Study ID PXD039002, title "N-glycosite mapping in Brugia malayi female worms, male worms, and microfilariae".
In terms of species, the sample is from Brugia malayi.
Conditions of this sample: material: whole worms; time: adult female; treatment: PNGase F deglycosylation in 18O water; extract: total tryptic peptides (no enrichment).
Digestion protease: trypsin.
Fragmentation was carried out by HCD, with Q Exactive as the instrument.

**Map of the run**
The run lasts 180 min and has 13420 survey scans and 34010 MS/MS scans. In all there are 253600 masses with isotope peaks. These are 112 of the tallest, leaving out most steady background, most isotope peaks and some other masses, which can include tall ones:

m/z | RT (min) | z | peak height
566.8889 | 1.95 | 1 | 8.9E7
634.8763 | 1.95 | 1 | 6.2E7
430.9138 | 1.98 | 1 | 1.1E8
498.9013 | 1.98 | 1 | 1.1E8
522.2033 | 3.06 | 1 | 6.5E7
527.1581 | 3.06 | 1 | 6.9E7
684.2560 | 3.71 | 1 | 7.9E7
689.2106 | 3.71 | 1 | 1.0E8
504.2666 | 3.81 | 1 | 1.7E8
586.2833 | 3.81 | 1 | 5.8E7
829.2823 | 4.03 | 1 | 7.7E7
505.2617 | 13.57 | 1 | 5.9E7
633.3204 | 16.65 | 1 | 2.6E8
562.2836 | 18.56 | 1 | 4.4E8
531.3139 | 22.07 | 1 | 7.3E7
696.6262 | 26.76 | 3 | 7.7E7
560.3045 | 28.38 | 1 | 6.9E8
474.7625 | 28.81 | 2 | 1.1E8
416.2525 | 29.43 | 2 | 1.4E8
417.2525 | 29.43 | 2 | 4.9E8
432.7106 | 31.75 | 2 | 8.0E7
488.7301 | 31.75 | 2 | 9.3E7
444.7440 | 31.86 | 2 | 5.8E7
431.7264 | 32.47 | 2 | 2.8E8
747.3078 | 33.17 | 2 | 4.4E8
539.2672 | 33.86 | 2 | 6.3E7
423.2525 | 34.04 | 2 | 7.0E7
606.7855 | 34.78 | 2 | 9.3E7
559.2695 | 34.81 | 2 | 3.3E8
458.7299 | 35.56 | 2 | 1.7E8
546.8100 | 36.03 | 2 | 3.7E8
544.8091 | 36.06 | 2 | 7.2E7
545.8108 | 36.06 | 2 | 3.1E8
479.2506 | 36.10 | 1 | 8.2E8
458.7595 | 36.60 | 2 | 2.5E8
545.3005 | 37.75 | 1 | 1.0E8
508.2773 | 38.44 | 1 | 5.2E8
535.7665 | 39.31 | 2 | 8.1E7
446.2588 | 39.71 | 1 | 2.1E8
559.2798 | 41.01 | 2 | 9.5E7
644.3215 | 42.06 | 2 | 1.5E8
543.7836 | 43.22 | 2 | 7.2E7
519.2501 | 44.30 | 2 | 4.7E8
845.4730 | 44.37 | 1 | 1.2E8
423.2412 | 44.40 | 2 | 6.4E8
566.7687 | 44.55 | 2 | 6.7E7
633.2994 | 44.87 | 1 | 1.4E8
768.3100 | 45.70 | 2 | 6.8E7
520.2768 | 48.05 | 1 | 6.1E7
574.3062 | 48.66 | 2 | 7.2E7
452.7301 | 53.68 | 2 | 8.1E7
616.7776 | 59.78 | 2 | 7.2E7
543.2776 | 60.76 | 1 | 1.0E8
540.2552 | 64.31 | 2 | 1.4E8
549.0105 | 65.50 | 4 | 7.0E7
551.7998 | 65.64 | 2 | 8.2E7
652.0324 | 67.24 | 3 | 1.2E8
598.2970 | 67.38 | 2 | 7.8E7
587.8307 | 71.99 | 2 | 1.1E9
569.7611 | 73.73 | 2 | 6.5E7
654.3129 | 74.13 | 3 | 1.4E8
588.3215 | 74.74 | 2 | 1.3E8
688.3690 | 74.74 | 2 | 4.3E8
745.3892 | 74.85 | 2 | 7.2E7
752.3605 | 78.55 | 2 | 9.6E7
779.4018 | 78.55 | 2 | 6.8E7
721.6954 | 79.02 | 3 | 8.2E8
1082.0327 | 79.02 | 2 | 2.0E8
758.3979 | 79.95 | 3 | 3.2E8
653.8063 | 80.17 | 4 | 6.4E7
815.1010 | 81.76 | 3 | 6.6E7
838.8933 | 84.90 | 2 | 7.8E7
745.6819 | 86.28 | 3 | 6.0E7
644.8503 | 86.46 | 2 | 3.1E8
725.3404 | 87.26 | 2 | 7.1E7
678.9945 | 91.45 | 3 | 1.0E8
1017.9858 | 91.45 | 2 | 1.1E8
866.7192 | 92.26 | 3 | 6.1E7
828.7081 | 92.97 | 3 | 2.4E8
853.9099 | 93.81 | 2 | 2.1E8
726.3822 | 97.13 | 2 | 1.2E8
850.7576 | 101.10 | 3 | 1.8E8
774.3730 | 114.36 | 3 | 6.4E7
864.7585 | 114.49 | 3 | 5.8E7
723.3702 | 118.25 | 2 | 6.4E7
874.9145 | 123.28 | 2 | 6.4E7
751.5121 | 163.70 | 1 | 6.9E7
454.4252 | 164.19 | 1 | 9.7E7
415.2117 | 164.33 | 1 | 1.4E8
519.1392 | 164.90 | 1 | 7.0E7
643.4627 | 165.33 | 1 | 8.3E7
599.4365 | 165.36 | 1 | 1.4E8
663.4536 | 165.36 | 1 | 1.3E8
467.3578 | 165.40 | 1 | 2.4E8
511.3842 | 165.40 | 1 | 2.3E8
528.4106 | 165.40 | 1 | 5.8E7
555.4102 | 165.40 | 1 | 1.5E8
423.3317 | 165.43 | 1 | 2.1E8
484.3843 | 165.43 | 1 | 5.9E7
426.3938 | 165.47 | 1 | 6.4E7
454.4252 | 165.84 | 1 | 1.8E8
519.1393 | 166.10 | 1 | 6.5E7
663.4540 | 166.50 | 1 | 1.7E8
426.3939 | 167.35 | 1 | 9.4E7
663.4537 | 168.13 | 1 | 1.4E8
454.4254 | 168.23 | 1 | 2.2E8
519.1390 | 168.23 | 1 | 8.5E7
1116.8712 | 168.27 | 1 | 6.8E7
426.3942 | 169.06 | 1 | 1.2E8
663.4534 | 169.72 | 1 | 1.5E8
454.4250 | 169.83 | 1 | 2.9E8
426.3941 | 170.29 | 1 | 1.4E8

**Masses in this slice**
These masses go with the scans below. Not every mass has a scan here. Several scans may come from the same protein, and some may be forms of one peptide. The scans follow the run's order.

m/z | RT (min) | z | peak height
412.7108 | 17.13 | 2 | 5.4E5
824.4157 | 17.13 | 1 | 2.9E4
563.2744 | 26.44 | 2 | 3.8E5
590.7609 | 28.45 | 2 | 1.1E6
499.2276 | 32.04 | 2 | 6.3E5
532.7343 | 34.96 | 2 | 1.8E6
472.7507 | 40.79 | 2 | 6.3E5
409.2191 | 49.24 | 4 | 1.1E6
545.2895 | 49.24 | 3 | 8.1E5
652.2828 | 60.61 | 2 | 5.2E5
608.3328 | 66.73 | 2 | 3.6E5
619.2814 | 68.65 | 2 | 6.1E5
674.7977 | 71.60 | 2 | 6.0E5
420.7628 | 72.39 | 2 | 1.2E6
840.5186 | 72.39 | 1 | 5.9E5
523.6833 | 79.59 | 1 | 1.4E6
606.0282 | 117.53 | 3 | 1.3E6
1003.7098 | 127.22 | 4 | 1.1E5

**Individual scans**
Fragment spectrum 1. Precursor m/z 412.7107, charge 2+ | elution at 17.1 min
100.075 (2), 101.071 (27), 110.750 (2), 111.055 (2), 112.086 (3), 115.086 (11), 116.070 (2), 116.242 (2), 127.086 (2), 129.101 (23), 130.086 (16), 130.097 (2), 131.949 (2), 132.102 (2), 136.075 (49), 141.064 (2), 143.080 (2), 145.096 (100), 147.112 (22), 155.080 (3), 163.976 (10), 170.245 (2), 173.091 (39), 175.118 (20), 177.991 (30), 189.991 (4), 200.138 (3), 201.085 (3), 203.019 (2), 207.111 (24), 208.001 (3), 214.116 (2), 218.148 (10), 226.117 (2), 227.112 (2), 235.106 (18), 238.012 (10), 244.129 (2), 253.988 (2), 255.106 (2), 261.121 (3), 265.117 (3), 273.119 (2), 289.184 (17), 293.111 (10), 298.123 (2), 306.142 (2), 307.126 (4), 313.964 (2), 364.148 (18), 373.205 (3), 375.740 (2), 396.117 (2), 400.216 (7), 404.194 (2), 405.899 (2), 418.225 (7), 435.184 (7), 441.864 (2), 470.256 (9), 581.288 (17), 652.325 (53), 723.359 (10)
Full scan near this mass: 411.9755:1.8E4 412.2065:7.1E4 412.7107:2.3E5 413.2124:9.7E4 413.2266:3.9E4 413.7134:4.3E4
Assignment: TAAYEAAK
Estimated probability: 99%
Protein: BMA-HRP-2, isoform a (Bma-hrp-2, A0A0I9NB42)
Identified fragments:
115.086 → AA-CO internal
129.101 → y1-H2O
130.086 → y1-NH3
136.075 → Y immonium
143.080 → AA internal
145.096 → a2
147.112 → y1
155.080 → b2-H2O
173.091 → b2
200.138 → y2-H2O
201.085 → EA internal
207.111 → AY-CO internal
218.148 → y2
226.117 → b3-H2O
235.106 → AY internal
244.129 → b3
265.117 → YE-CO internal
289.184 → y3
293.111 → YE internal
306.142 → AAY internal
364.148 → AYE internal
400.216 → y4-H2O
404.194 → precursor-NH3²⁺
418.225 → y4
435.184 → AAYE internal
581.288 → y5
652.325 → y6
723.359 → y7

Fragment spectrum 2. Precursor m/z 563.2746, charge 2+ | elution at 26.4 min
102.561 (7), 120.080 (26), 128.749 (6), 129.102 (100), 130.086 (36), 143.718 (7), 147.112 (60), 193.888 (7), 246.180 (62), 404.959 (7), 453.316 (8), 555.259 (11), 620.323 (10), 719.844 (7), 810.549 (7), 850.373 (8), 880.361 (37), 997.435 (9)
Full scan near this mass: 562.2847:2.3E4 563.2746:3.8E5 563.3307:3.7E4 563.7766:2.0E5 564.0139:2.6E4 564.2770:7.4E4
Assignment: KFDDSTADVK
Estimated probability: 99%
Protein: Bm12868 (Bm12868, A0A0K0IW34)
Identified fragments:
120.080 → F immonium
129.102 → y1-H2O
130.086 → y1-NH3
147.112 → y1
246.180 → y2
620.323 → y6
850.373 → y8
880.361 → b8
997.435 → y9

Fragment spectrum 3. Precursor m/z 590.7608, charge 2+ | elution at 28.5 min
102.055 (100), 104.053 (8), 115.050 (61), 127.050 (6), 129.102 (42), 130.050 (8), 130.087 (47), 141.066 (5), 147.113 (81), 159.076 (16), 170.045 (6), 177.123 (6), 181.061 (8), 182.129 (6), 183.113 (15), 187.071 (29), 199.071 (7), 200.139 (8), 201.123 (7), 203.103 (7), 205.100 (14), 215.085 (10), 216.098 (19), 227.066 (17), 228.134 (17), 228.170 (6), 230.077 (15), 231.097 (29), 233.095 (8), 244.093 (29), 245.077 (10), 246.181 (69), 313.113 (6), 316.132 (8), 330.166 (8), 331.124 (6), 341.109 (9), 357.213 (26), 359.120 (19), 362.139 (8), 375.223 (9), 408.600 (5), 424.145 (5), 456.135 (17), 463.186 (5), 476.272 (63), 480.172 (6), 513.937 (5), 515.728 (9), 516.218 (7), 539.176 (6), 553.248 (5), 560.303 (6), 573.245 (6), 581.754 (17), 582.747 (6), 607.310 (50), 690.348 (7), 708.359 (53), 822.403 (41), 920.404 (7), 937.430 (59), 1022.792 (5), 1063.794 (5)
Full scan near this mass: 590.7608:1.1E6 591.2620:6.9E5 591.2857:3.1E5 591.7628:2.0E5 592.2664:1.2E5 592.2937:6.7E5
Assignment: GGEDNTMTEVK
Estimated probability: 99%
Protein: BMA-HRP-2, isoform a (Bma-hrp-2, A0A0I9NB42)
Identified fragments:
102.055 → E immonium
104.053 → M immonium
115.050 → b2
129.102 → y1-H2O
130.087 → y1-NH3
147.113 → y1
159.076 → GE-CO internal
187.071 → GE internal
203.103 → TE-CO internal
205.100 → TM-CO internal
215.085 → TM-H2O internal
216.098 → a3
227.066 → ED-H2O internal
228.170 → y2-H2O
230.077 → DN internal
231.097 → TE internal
233.095 → TM internal
244.093 → b3
245.077 → ED internal
246.181 → y2
330.166 → TEV internal
331.124 → a4
341.109 → b4-H2O
357.213 → y3-H2O
359.120 → b4
362.139 → MTE internal
375.223 → y3
456.135 → b5-NH3
463.186 → TMTE internal
476.272 → y4
553.248 → y10-H2O²⁺
581.754 → precursor-H2O²⁺
607.310 → y5
690.348 → y6-H2O
708.359 → y6
822.403 → y7
920.404 → y8-NH3
937.430 → y8

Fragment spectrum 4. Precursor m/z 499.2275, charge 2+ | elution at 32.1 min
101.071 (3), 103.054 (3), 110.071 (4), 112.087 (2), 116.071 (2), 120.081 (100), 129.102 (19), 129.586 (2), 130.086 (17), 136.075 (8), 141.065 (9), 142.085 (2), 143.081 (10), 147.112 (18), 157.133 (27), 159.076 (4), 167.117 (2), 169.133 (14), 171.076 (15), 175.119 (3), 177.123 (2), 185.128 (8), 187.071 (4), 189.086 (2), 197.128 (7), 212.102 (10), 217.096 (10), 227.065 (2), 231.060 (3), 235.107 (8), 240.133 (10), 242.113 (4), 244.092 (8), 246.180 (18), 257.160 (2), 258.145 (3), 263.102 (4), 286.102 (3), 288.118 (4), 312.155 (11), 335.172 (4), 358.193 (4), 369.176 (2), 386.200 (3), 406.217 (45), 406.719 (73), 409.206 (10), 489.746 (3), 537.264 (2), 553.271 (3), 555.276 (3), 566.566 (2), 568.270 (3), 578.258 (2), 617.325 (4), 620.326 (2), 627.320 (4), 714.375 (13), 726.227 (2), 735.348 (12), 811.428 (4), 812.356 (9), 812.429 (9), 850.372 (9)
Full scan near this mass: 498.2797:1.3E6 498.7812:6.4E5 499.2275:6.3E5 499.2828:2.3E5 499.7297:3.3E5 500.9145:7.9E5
Compared with scan 2, the neutral mass is about 128.09 Da lighter. Shared peaks include scan 2's y1, y2, y6 and y8.
Assignment: FDDSTADVK
Estimated probability: 98%
Protein: Bm12868 (Bm12868, A0A0K0IW34)
Identified fragments:
120.081 → F immonium
129.102 → y1-H2O
130.086 → y1-NH3
147.112 → y1
235.107 → a2
246.180 → y2
258.145 → y5-H2O²⁺
263.102 → b2
288.118 → TAD internal
620.326 → y6
735.348 → y7
850.372 → y8

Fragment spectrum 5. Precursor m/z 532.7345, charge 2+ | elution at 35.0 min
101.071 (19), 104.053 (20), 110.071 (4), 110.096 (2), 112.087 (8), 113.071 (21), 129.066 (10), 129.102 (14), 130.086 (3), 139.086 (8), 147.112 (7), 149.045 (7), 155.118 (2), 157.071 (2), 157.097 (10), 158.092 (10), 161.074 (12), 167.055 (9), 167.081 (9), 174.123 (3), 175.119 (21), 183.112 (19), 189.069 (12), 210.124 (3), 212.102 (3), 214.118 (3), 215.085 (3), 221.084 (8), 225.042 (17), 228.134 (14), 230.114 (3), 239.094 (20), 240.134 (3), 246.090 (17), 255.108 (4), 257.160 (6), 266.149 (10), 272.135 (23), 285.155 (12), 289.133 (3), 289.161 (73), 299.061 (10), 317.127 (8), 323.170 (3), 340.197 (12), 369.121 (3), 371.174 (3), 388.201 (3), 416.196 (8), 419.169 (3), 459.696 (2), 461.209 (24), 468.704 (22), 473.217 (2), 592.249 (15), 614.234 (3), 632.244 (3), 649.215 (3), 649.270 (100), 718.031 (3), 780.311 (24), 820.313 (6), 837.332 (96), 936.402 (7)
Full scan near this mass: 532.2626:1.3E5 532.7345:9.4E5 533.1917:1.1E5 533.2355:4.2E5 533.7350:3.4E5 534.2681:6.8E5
Assignment: GAVGMGMGDNR
Estimated probability: 99%
Protein: Small nuclear ribonucleoprotein Sm D3 (bma-snr-1, A0A1U7F1K3)
Identified fragments:
101.071 → a2
104.053 → M immonium
112.087 → R-NH3 immonium
129.066 → b2
129.102 → VG-CO internal
157.097 → VG internal
158.092 → y1-NH3
161.074 → GM-CO internal
175.119 → y1
189.069 → GM internal
210.124 → b3-H2O
228.134 → b3
246.090 → GMG internal
257.160 → a4
272.135 → y2-NH3
285.155 → b4
289.161 → y2
388.201 → a5
416.196 → b5
419.169 → y8²⁺
459.696 → y9-H2O²⁺
461.209 → y4
468.704 → y9²⁺
473.217 → b6
592.249 → y5
632.244 → y6-NH3
649.270 → y6
780.311 → y7
820.313 → y8-NH3
837.332 → y8
936.402 → y9

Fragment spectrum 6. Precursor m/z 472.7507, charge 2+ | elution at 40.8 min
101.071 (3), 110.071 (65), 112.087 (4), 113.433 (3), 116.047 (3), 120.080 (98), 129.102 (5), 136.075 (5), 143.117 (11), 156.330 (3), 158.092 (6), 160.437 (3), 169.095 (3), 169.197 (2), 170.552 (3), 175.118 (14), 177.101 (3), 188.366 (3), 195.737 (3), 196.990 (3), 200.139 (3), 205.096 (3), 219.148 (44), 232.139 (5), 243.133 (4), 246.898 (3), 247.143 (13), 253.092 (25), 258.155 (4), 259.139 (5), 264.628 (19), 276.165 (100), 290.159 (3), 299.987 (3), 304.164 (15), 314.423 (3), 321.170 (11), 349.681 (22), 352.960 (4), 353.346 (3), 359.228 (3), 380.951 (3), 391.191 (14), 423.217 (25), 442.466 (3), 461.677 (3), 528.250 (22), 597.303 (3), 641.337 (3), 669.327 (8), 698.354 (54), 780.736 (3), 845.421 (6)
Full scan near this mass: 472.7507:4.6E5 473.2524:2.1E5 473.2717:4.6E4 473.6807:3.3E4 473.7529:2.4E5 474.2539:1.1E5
Assignment: VFGLHDTR
Estimated probability: 99%
Protein: Ammonium Transporter Family protein (Bm3199, A0A4E9FXL6)
Identified fragments:
110.071 → H immonium
112.087 → R-NH3 immonium
120.080 → F immonium
158.092 → y1-NH3
175.118 → y1
177.101 → FG-CO internal
205.096 → FG internal
219.148 → a2
247.143 → b2
253.092 → HD internal
258.155 → y2-H2O
259.139 → y2-NH3
264.628 → y4²⁺
276.165 → y2
304.164 → b3
321.170 → y5²⁺
349.681 → y6²⁺
391.191 → y3
423.217 → y7²⁺
528.250 → y4
641.337 → y5
669.327 → b6
698.354 → y6
845.421 → y7

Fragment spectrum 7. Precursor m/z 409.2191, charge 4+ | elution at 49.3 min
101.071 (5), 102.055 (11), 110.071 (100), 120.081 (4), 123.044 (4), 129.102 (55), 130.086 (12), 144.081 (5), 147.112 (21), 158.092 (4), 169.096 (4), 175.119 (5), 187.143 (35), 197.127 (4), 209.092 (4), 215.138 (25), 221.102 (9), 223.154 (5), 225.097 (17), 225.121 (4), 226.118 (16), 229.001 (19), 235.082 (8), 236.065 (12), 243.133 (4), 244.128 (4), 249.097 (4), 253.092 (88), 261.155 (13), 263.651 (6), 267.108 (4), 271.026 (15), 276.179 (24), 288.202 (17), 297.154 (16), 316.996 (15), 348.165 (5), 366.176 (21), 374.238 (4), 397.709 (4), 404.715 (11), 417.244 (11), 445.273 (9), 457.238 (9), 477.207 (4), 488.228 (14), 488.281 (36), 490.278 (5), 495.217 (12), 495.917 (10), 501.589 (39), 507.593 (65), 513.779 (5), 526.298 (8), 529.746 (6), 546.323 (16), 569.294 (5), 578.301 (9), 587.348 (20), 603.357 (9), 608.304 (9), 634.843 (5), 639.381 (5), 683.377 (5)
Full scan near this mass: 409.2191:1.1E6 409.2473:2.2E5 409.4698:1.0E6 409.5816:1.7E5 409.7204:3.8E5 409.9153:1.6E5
Assignment: IDHIELTEHTALNK
Estimated probability: 99%
Protein: Ammonium Transporter Family protein (Bm3199, A0A4E9FXL6)
Identified fragments:
102.055 → E immonium
110.071 → H immonium
129.102 → y1-H2O
130.086 → y1-NH3
147.112 → y1
244.128 → y2-NH3
261.155 → y2
348.165 → b3-H2O
366.176 → b3
374.238 → y3
397.709 → y7-H2O²⁺
404.715 → precursor-H2O⁴⁺
445.273 → y4
457.238 → y8²⁺
495.217 → DHIE internal
507.593 → y13³⁺
513.779 → y9²⁺
546.323 → y5
569.294 → y10-H2O²⁺
578.301 → y10²⁺
608.304 → b5
634.843 → y11²⁺
683.377 → y6

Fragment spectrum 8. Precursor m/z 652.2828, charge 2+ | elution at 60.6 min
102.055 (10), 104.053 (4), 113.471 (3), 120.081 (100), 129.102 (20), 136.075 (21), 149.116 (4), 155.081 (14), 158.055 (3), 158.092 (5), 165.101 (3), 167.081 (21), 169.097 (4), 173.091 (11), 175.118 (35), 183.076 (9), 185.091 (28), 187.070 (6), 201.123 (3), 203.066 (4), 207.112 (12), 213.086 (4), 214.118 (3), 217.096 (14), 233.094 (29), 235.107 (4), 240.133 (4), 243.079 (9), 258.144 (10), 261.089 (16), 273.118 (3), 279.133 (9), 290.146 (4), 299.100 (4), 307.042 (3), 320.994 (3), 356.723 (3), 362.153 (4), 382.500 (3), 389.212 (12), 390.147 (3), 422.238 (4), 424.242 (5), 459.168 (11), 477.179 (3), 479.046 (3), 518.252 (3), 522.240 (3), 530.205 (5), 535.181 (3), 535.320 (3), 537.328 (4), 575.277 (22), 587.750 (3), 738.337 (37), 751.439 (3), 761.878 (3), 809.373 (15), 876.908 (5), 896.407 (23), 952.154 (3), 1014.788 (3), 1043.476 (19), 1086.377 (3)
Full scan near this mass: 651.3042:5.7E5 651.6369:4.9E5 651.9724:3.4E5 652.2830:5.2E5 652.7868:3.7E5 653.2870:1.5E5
Assignment: EMFSAYGEVDR
Estimated probability: 99%
Protein: BMA-HRP-2, isoform a (Bma-hrp-2, A0A0I9NB42)
Identified fragments:
102.055 → a1
104.053 → M immonium
120.081 → F immonium
136.075 → Y immonium
158.092 → y1-NH3
175.118 → y1
187.070 → GE internal
207.112 → FS-CO internal
217.096 → FS-H2O internal
233.094 → a2
235.107 → FS internal
243.079 → b2-H2O
261.089 → b2
273.118 → y2-NH3
279.133 → y5-H2O²⁺
290.146 → y2
389.212 → y3
390.147 → b3-H2O
477.179 → b4-H2O
518.252 → y4
522.240 → y9²⁺
575.277 → y5
738.337 → y6
809.373 → y7
896.407 → y8
1043.476 → y9

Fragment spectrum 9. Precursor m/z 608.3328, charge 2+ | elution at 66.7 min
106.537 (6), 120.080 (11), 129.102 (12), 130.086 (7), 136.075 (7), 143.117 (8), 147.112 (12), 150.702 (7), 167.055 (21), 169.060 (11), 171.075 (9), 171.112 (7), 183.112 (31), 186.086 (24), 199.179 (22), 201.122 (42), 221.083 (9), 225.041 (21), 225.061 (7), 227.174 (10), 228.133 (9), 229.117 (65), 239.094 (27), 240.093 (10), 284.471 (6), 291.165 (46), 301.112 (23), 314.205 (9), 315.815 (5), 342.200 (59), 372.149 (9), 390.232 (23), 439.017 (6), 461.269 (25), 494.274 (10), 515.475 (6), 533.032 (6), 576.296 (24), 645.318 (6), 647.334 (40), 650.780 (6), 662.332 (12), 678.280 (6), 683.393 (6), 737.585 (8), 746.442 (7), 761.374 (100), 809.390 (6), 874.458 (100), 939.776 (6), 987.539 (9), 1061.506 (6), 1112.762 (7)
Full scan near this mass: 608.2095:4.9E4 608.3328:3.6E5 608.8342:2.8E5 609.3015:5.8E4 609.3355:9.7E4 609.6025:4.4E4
Assignment: LDILNADAVGSK
Estimated probability: 99%
Protein: GDP-Man:Man(3)GlcNAc(2)-PP-Dol alpha-1,2-mannosyltransferase (bma-algn-11, A0A0J9Y410)
Identified fragments:
129.102 → y1-H2O
130.086 → y1-NH3
143.117 → AV-CO internal
147.112 → y1
171.112 → AV internal
186.086 → NA internal
199.179 → IL-CO internal
201.122 → a2
227.174 → IL internal
228.133 → LN internal
229.117 → b2
291.165 → y3
301.112 → NAD internal
314.205 → a3
342.200 → b3
372.149 → NADA internal
390.232 → y4
461.269 → y5
494.274 → y10²⁺
576.296 → y6
647.334 → y7
761.374 → y8
874.458 → y9
987.539 → y10

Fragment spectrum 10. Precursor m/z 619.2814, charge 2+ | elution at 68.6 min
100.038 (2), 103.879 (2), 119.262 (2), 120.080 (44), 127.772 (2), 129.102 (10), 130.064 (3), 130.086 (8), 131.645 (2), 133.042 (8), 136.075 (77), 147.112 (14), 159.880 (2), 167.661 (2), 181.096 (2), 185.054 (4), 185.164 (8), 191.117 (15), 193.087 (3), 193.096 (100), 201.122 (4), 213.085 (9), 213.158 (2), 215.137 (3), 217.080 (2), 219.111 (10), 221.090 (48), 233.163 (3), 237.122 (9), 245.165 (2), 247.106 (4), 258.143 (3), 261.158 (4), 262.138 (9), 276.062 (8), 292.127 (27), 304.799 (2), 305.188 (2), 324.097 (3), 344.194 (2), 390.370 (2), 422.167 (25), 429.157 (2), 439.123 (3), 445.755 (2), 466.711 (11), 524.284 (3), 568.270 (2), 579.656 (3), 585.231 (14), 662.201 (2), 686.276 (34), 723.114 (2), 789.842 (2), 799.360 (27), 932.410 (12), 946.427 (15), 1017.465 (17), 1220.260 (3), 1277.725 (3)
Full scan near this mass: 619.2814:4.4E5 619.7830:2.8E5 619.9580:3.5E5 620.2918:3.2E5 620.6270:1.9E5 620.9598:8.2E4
Assignment: GYAFLTYC(cam)DK
Estimated probability: 99%
Protein: BMA-HRP-2, isoform a (Bma-hrp-2, A0A0I9NB42)
Identified fragments:
120.080 → F immonium
129.102 → y1-H2O
130.086 → y1-NH3
133.042 → C(cam) immonium
136.075 → Y immonium
147.112 → y1
191.117 → AF-CO internal
193.096 → a2
215.137 → LT internal
219.111 → AF internal
221.090 → b2
233.163 → FL-CO internal
261.158 → FL internal
262.138 → y2
276.062 → C(cam)D internal
292.127 → b3
324.097 → YC(cam) internal
422.167 → y3
439.123 → YC(cam)D internal
585.231 → y4
686.276 → y5
799.360 → y6
946.427 → y7
1017.465 → y8

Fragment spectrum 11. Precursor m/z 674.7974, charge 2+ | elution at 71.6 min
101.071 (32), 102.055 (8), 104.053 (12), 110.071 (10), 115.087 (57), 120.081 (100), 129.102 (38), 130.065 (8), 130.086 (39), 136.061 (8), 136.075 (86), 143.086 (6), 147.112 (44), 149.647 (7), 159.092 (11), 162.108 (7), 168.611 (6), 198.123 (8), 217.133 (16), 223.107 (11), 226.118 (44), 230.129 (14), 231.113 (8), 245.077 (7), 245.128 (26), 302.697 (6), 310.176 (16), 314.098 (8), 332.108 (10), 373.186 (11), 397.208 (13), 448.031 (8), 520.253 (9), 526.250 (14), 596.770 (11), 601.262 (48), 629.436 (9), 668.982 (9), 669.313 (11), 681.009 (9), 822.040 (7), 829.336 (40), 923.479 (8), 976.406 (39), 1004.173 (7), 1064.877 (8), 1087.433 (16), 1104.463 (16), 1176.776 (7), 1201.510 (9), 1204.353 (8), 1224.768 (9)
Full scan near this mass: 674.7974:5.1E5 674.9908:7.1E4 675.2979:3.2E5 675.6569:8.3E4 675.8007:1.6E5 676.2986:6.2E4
Assignment: FPQFGMDESYK
Estimated probability: 99%
Protein: Beta-hexosaminidase (Bma-hex-1, A0A4E9EV86)
Identified fragments:
101.071 → Q immonium
102.055 → E immonium
104.053 → M immonium
120.081 → F immonium
129.102 → y1-H2O
130.086 → y1-NH3
136.075 → Y immonium
147.112 → y1
198.123 → PQ-CO internal
217.133 → a2
226.118 → PQ internal
245.077 → DE internal
245.128 → b2
310.176 → y2
314.098 → DES-H2O internal
332.108 → DES internal
373.186 → b3
397.208 → y3
520.253 → b4
526.250 → y4
601.262 → y10²⁺
829.336 → y7
976.406 → y8
1087.433 → y9-NH3
1104.463 → y9
1201.510 → y10

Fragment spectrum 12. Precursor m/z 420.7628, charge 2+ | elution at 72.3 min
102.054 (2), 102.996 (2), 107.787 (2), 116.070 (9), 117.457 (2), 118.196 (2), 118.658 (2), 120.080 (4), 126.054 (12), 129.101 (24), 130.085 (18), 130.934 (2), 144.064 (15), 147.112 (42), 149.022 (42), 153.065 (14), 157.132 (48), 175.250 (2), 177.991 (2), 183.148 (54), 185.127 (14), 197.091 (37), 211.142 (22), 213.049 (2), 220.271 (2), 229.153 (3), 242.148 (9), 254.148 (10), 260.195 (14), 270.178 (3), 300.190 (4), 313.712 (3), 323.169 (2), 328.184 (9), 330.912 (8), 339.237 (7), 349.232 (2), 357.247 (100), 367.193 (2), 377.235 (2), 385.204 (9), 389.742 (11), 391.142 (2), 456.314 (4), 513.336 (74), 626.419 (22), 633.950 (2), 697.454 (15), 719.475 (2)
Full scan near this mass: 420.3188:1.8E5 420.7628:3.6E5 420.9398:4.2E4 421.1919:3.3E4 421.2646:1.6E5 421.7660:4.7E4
Assignment: (ac)-TAIGVPIK
Estimated probability: 99%
Protein: Small nuclear ribonucleoprotein Sm D3 (bma-snr-1, A0A1U7F1K3)
Identified fragments:
116.070 → a1
129.101 → y1-H2O
130.085 → y1-NH3
144.064 → b1
147.112 → y1
157.132 → AI-CO internal
183.148 → PI-CO internal
185.127 → AI internal
197.091 → b2-H2O
211.142 → PI internal
242.148 → AIG internal
254.148 → GVP internal
260.195 → y2
270.178 → IGV internal
300.190 → a3
313.712 → y6²⁺
328.184 → b3
339.237 → y3-H2O
349.232 → y7²⁺
357.247 → y3
367.193 → b4-H2O
385.204 → b4
456.314 → y4
513.336 → y5
626.419 → y6
697.454 → y7

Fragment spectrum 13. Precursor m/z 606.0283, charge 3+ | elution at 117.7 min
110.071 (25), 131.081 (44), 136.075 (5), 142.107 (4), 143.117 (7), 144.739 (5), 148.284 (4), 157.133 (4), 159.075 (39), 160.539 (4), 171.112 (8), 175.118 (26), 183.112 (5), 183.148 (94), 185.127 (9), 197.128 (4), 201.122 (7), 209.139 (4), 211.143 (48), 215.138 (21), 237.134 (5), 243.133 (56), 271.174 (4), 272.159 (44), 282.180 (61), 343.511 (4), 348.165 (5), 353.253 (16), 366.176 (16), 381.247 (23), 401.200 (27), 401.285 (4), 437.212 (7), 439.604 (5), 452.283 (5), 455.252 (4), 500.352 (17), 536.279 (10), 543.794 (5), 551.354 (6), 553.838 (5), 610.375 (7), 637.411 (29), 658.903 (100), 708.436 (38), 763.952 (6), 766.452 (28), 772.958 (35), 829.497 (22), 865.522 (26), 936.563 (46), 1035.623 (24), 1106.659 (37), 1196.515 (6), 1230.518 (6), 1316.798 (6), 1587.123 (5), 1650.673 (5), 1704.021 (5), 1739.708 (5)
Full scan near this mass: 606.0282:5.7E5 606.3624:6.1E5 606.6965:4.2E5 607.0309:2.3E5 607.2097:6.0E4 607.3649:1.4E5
Assignment: SAIEVPIAVAVEHVILR
Estimated probability: 99%
Protein: Ammonium Transporter Family protein (Bm3199, A0A4E9FXL6)
Identified fragments:
110.071 → H immonium
131.081 → a2
143.117 → AV-CO internal
157.133 → AI-CO internal
159.075 → b2
171.112 → AV internal
175.118 → y1
183.148 → PI-CO internal
185.127 → AI internal
197.128 → VP internal
209.139 → HV-CO internal
211.143 → PI internal
215.138 → IE-CO internal
237.134 → HV internal
243.133 → IE internal
271.174 → y2-NH3
272.159 → b3
282.180 → PIA internal
348.165 → VEH-H2O internal
366.176 → VEH internal
381.247 → VPIA internal
401.200 → b4
401.285 → y3
437.212 → AVEH internal
452.283 → PIAVA internal
500.352 → y4
551.354 → PIAVAV internal
553.838 → y10²⁺
610.375 → y11²⁺
637.411 → y5
658.903 → y12²⁺
708.436 → y13²⁺
763.952 → y14-H2O²⁺
766.452 → y6
772.958 → y14²⁺
829.497 → y15²⁺
865.522 → y7
936.563 → y8
1035.623 → y9
1106.659 → y10
1316.798 → y12

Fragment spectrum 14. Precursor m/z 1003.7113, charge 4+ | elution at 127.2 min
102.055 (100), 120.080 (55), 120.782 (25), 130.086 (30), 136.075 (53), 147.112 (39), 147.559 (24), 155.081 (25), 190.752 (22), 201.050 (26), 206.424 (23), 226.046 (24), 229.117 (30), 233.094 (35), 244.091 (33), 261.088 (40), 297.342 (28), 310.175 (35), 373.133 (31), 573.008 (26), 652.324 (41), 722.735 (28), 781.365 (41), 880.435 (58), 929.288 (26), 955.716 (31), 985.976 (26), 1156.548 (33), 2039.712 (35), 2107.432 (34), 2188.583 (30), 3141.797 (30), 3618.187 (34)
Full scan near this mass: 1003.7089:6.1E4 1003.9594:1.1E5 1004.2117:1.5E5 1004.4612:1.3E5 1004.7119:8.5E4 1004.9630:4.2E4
Assignment: METASVVEASGDGETEDAHALLAEIEEAEFVENEVYK
Estimated probability: 60%
Protein: BMA-HRP-2, isoform a (Bma-hrp-2, A0A0I9NB42), if the peptide is right
Identified fragments:
102.055 → E immonium
120.080 → F immonium
130.086 → y1-NH3
136.075 → Y immonium
147.112 → y1
229.117 → VE internal
233.094 → a2
244.091 → EN internal
261.088 → b2
310.175 → y2
373.133 → ENE internal
652.324 → y5
781.365 → y6
880.435 → y7
1156.548 → y9

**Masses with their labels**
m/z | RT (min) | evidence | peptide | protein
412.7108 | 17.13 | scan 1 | TAAYEAAK | Bma-hrp-2
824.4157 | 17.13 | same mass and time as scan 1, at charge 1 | TAAYEAAK | Bma-hrp-2
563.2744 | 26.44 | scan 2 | KFDDSTADVK | Bm12868 (A0A0K0IW34)
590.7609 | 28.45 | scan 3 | GGEDNTMTEVK | Bma-hrp-2
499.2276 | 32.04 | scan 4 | FDDSTADVK | Bm12868 (A0A0K0IW34)
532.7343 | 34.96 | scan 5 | GAVGMGMGDNR | bma-snr-1
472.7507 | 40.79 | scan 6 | VFGLHDTR | Ammonium Transporter Family protein (A0A4E9FXL6)
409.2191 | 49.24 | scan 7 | IDHIELTEHTALNK | Ammonium Transporter Family protein (A0A4E9FXL6)
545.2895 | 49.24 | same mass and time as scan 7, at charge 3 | IDHIELTEHTALNK | Ammonium Transporter Family protein (A0A4E9FXL6)
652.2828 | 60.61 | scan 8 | EMFSAYGEVDR | Bma-hrp-2
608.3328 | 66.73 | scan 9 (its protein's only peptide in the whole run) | LDILNADAVGSK | bma-algn-11 (rests on one peptide)
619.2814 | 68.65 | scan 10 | GYAFLTYC(cam)DK | Bma-hrp-2
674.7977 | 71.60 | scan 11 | FPQFGMDESYK | Bma-hex-1
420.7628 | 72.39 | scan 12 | (ac)-TAIGVPIK | bma-snr-1
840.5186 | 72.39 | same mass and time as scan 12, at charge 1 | (ac)-TAIGVPIK | bma-snr-1
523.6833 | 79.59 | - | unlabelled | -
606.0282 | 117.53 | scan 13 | SAIEVPIAVAVEHVILR | Ammonium Transporter Family protein (A0A4E9FXL6)
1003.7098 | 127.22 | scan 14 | METASVVEASGDGETEDAHALLAEIEEAEFVENEVYK (uncertain) | Bma-hrp-2, if the peptide is right

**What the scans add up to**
- Scans 1, 3, 8 and 10: 4 peptides of BMA-HRP-2, isoform a (Bma-hrp-2, A0A0I9NB42). These scans cover residues 54-64, 335-352 and 489-499 of its 709 residues. Scan 14 may belong here too.
- Scans 2 and 4: 2 peptides of Bm12868 (Bm12868, A0A0K0IW34). These scans cover residues 72-81 of its 188 residues.
- Scans 5 and 12: 2 peptides of Small nuclear ribonucleoprotein Sm D3 (bma-snr-1, A0A1U7F1K3). These scans cover residues 2-9 and 93-103 of its 138 residues.
- Scans 6, 7 and 13: 3 peptides of Ammonium Transporter Family protein (Bm3199, A0A4E9FXL6). These scans cover residues 167-183, 344-351 and 466-479 of its 491 residues.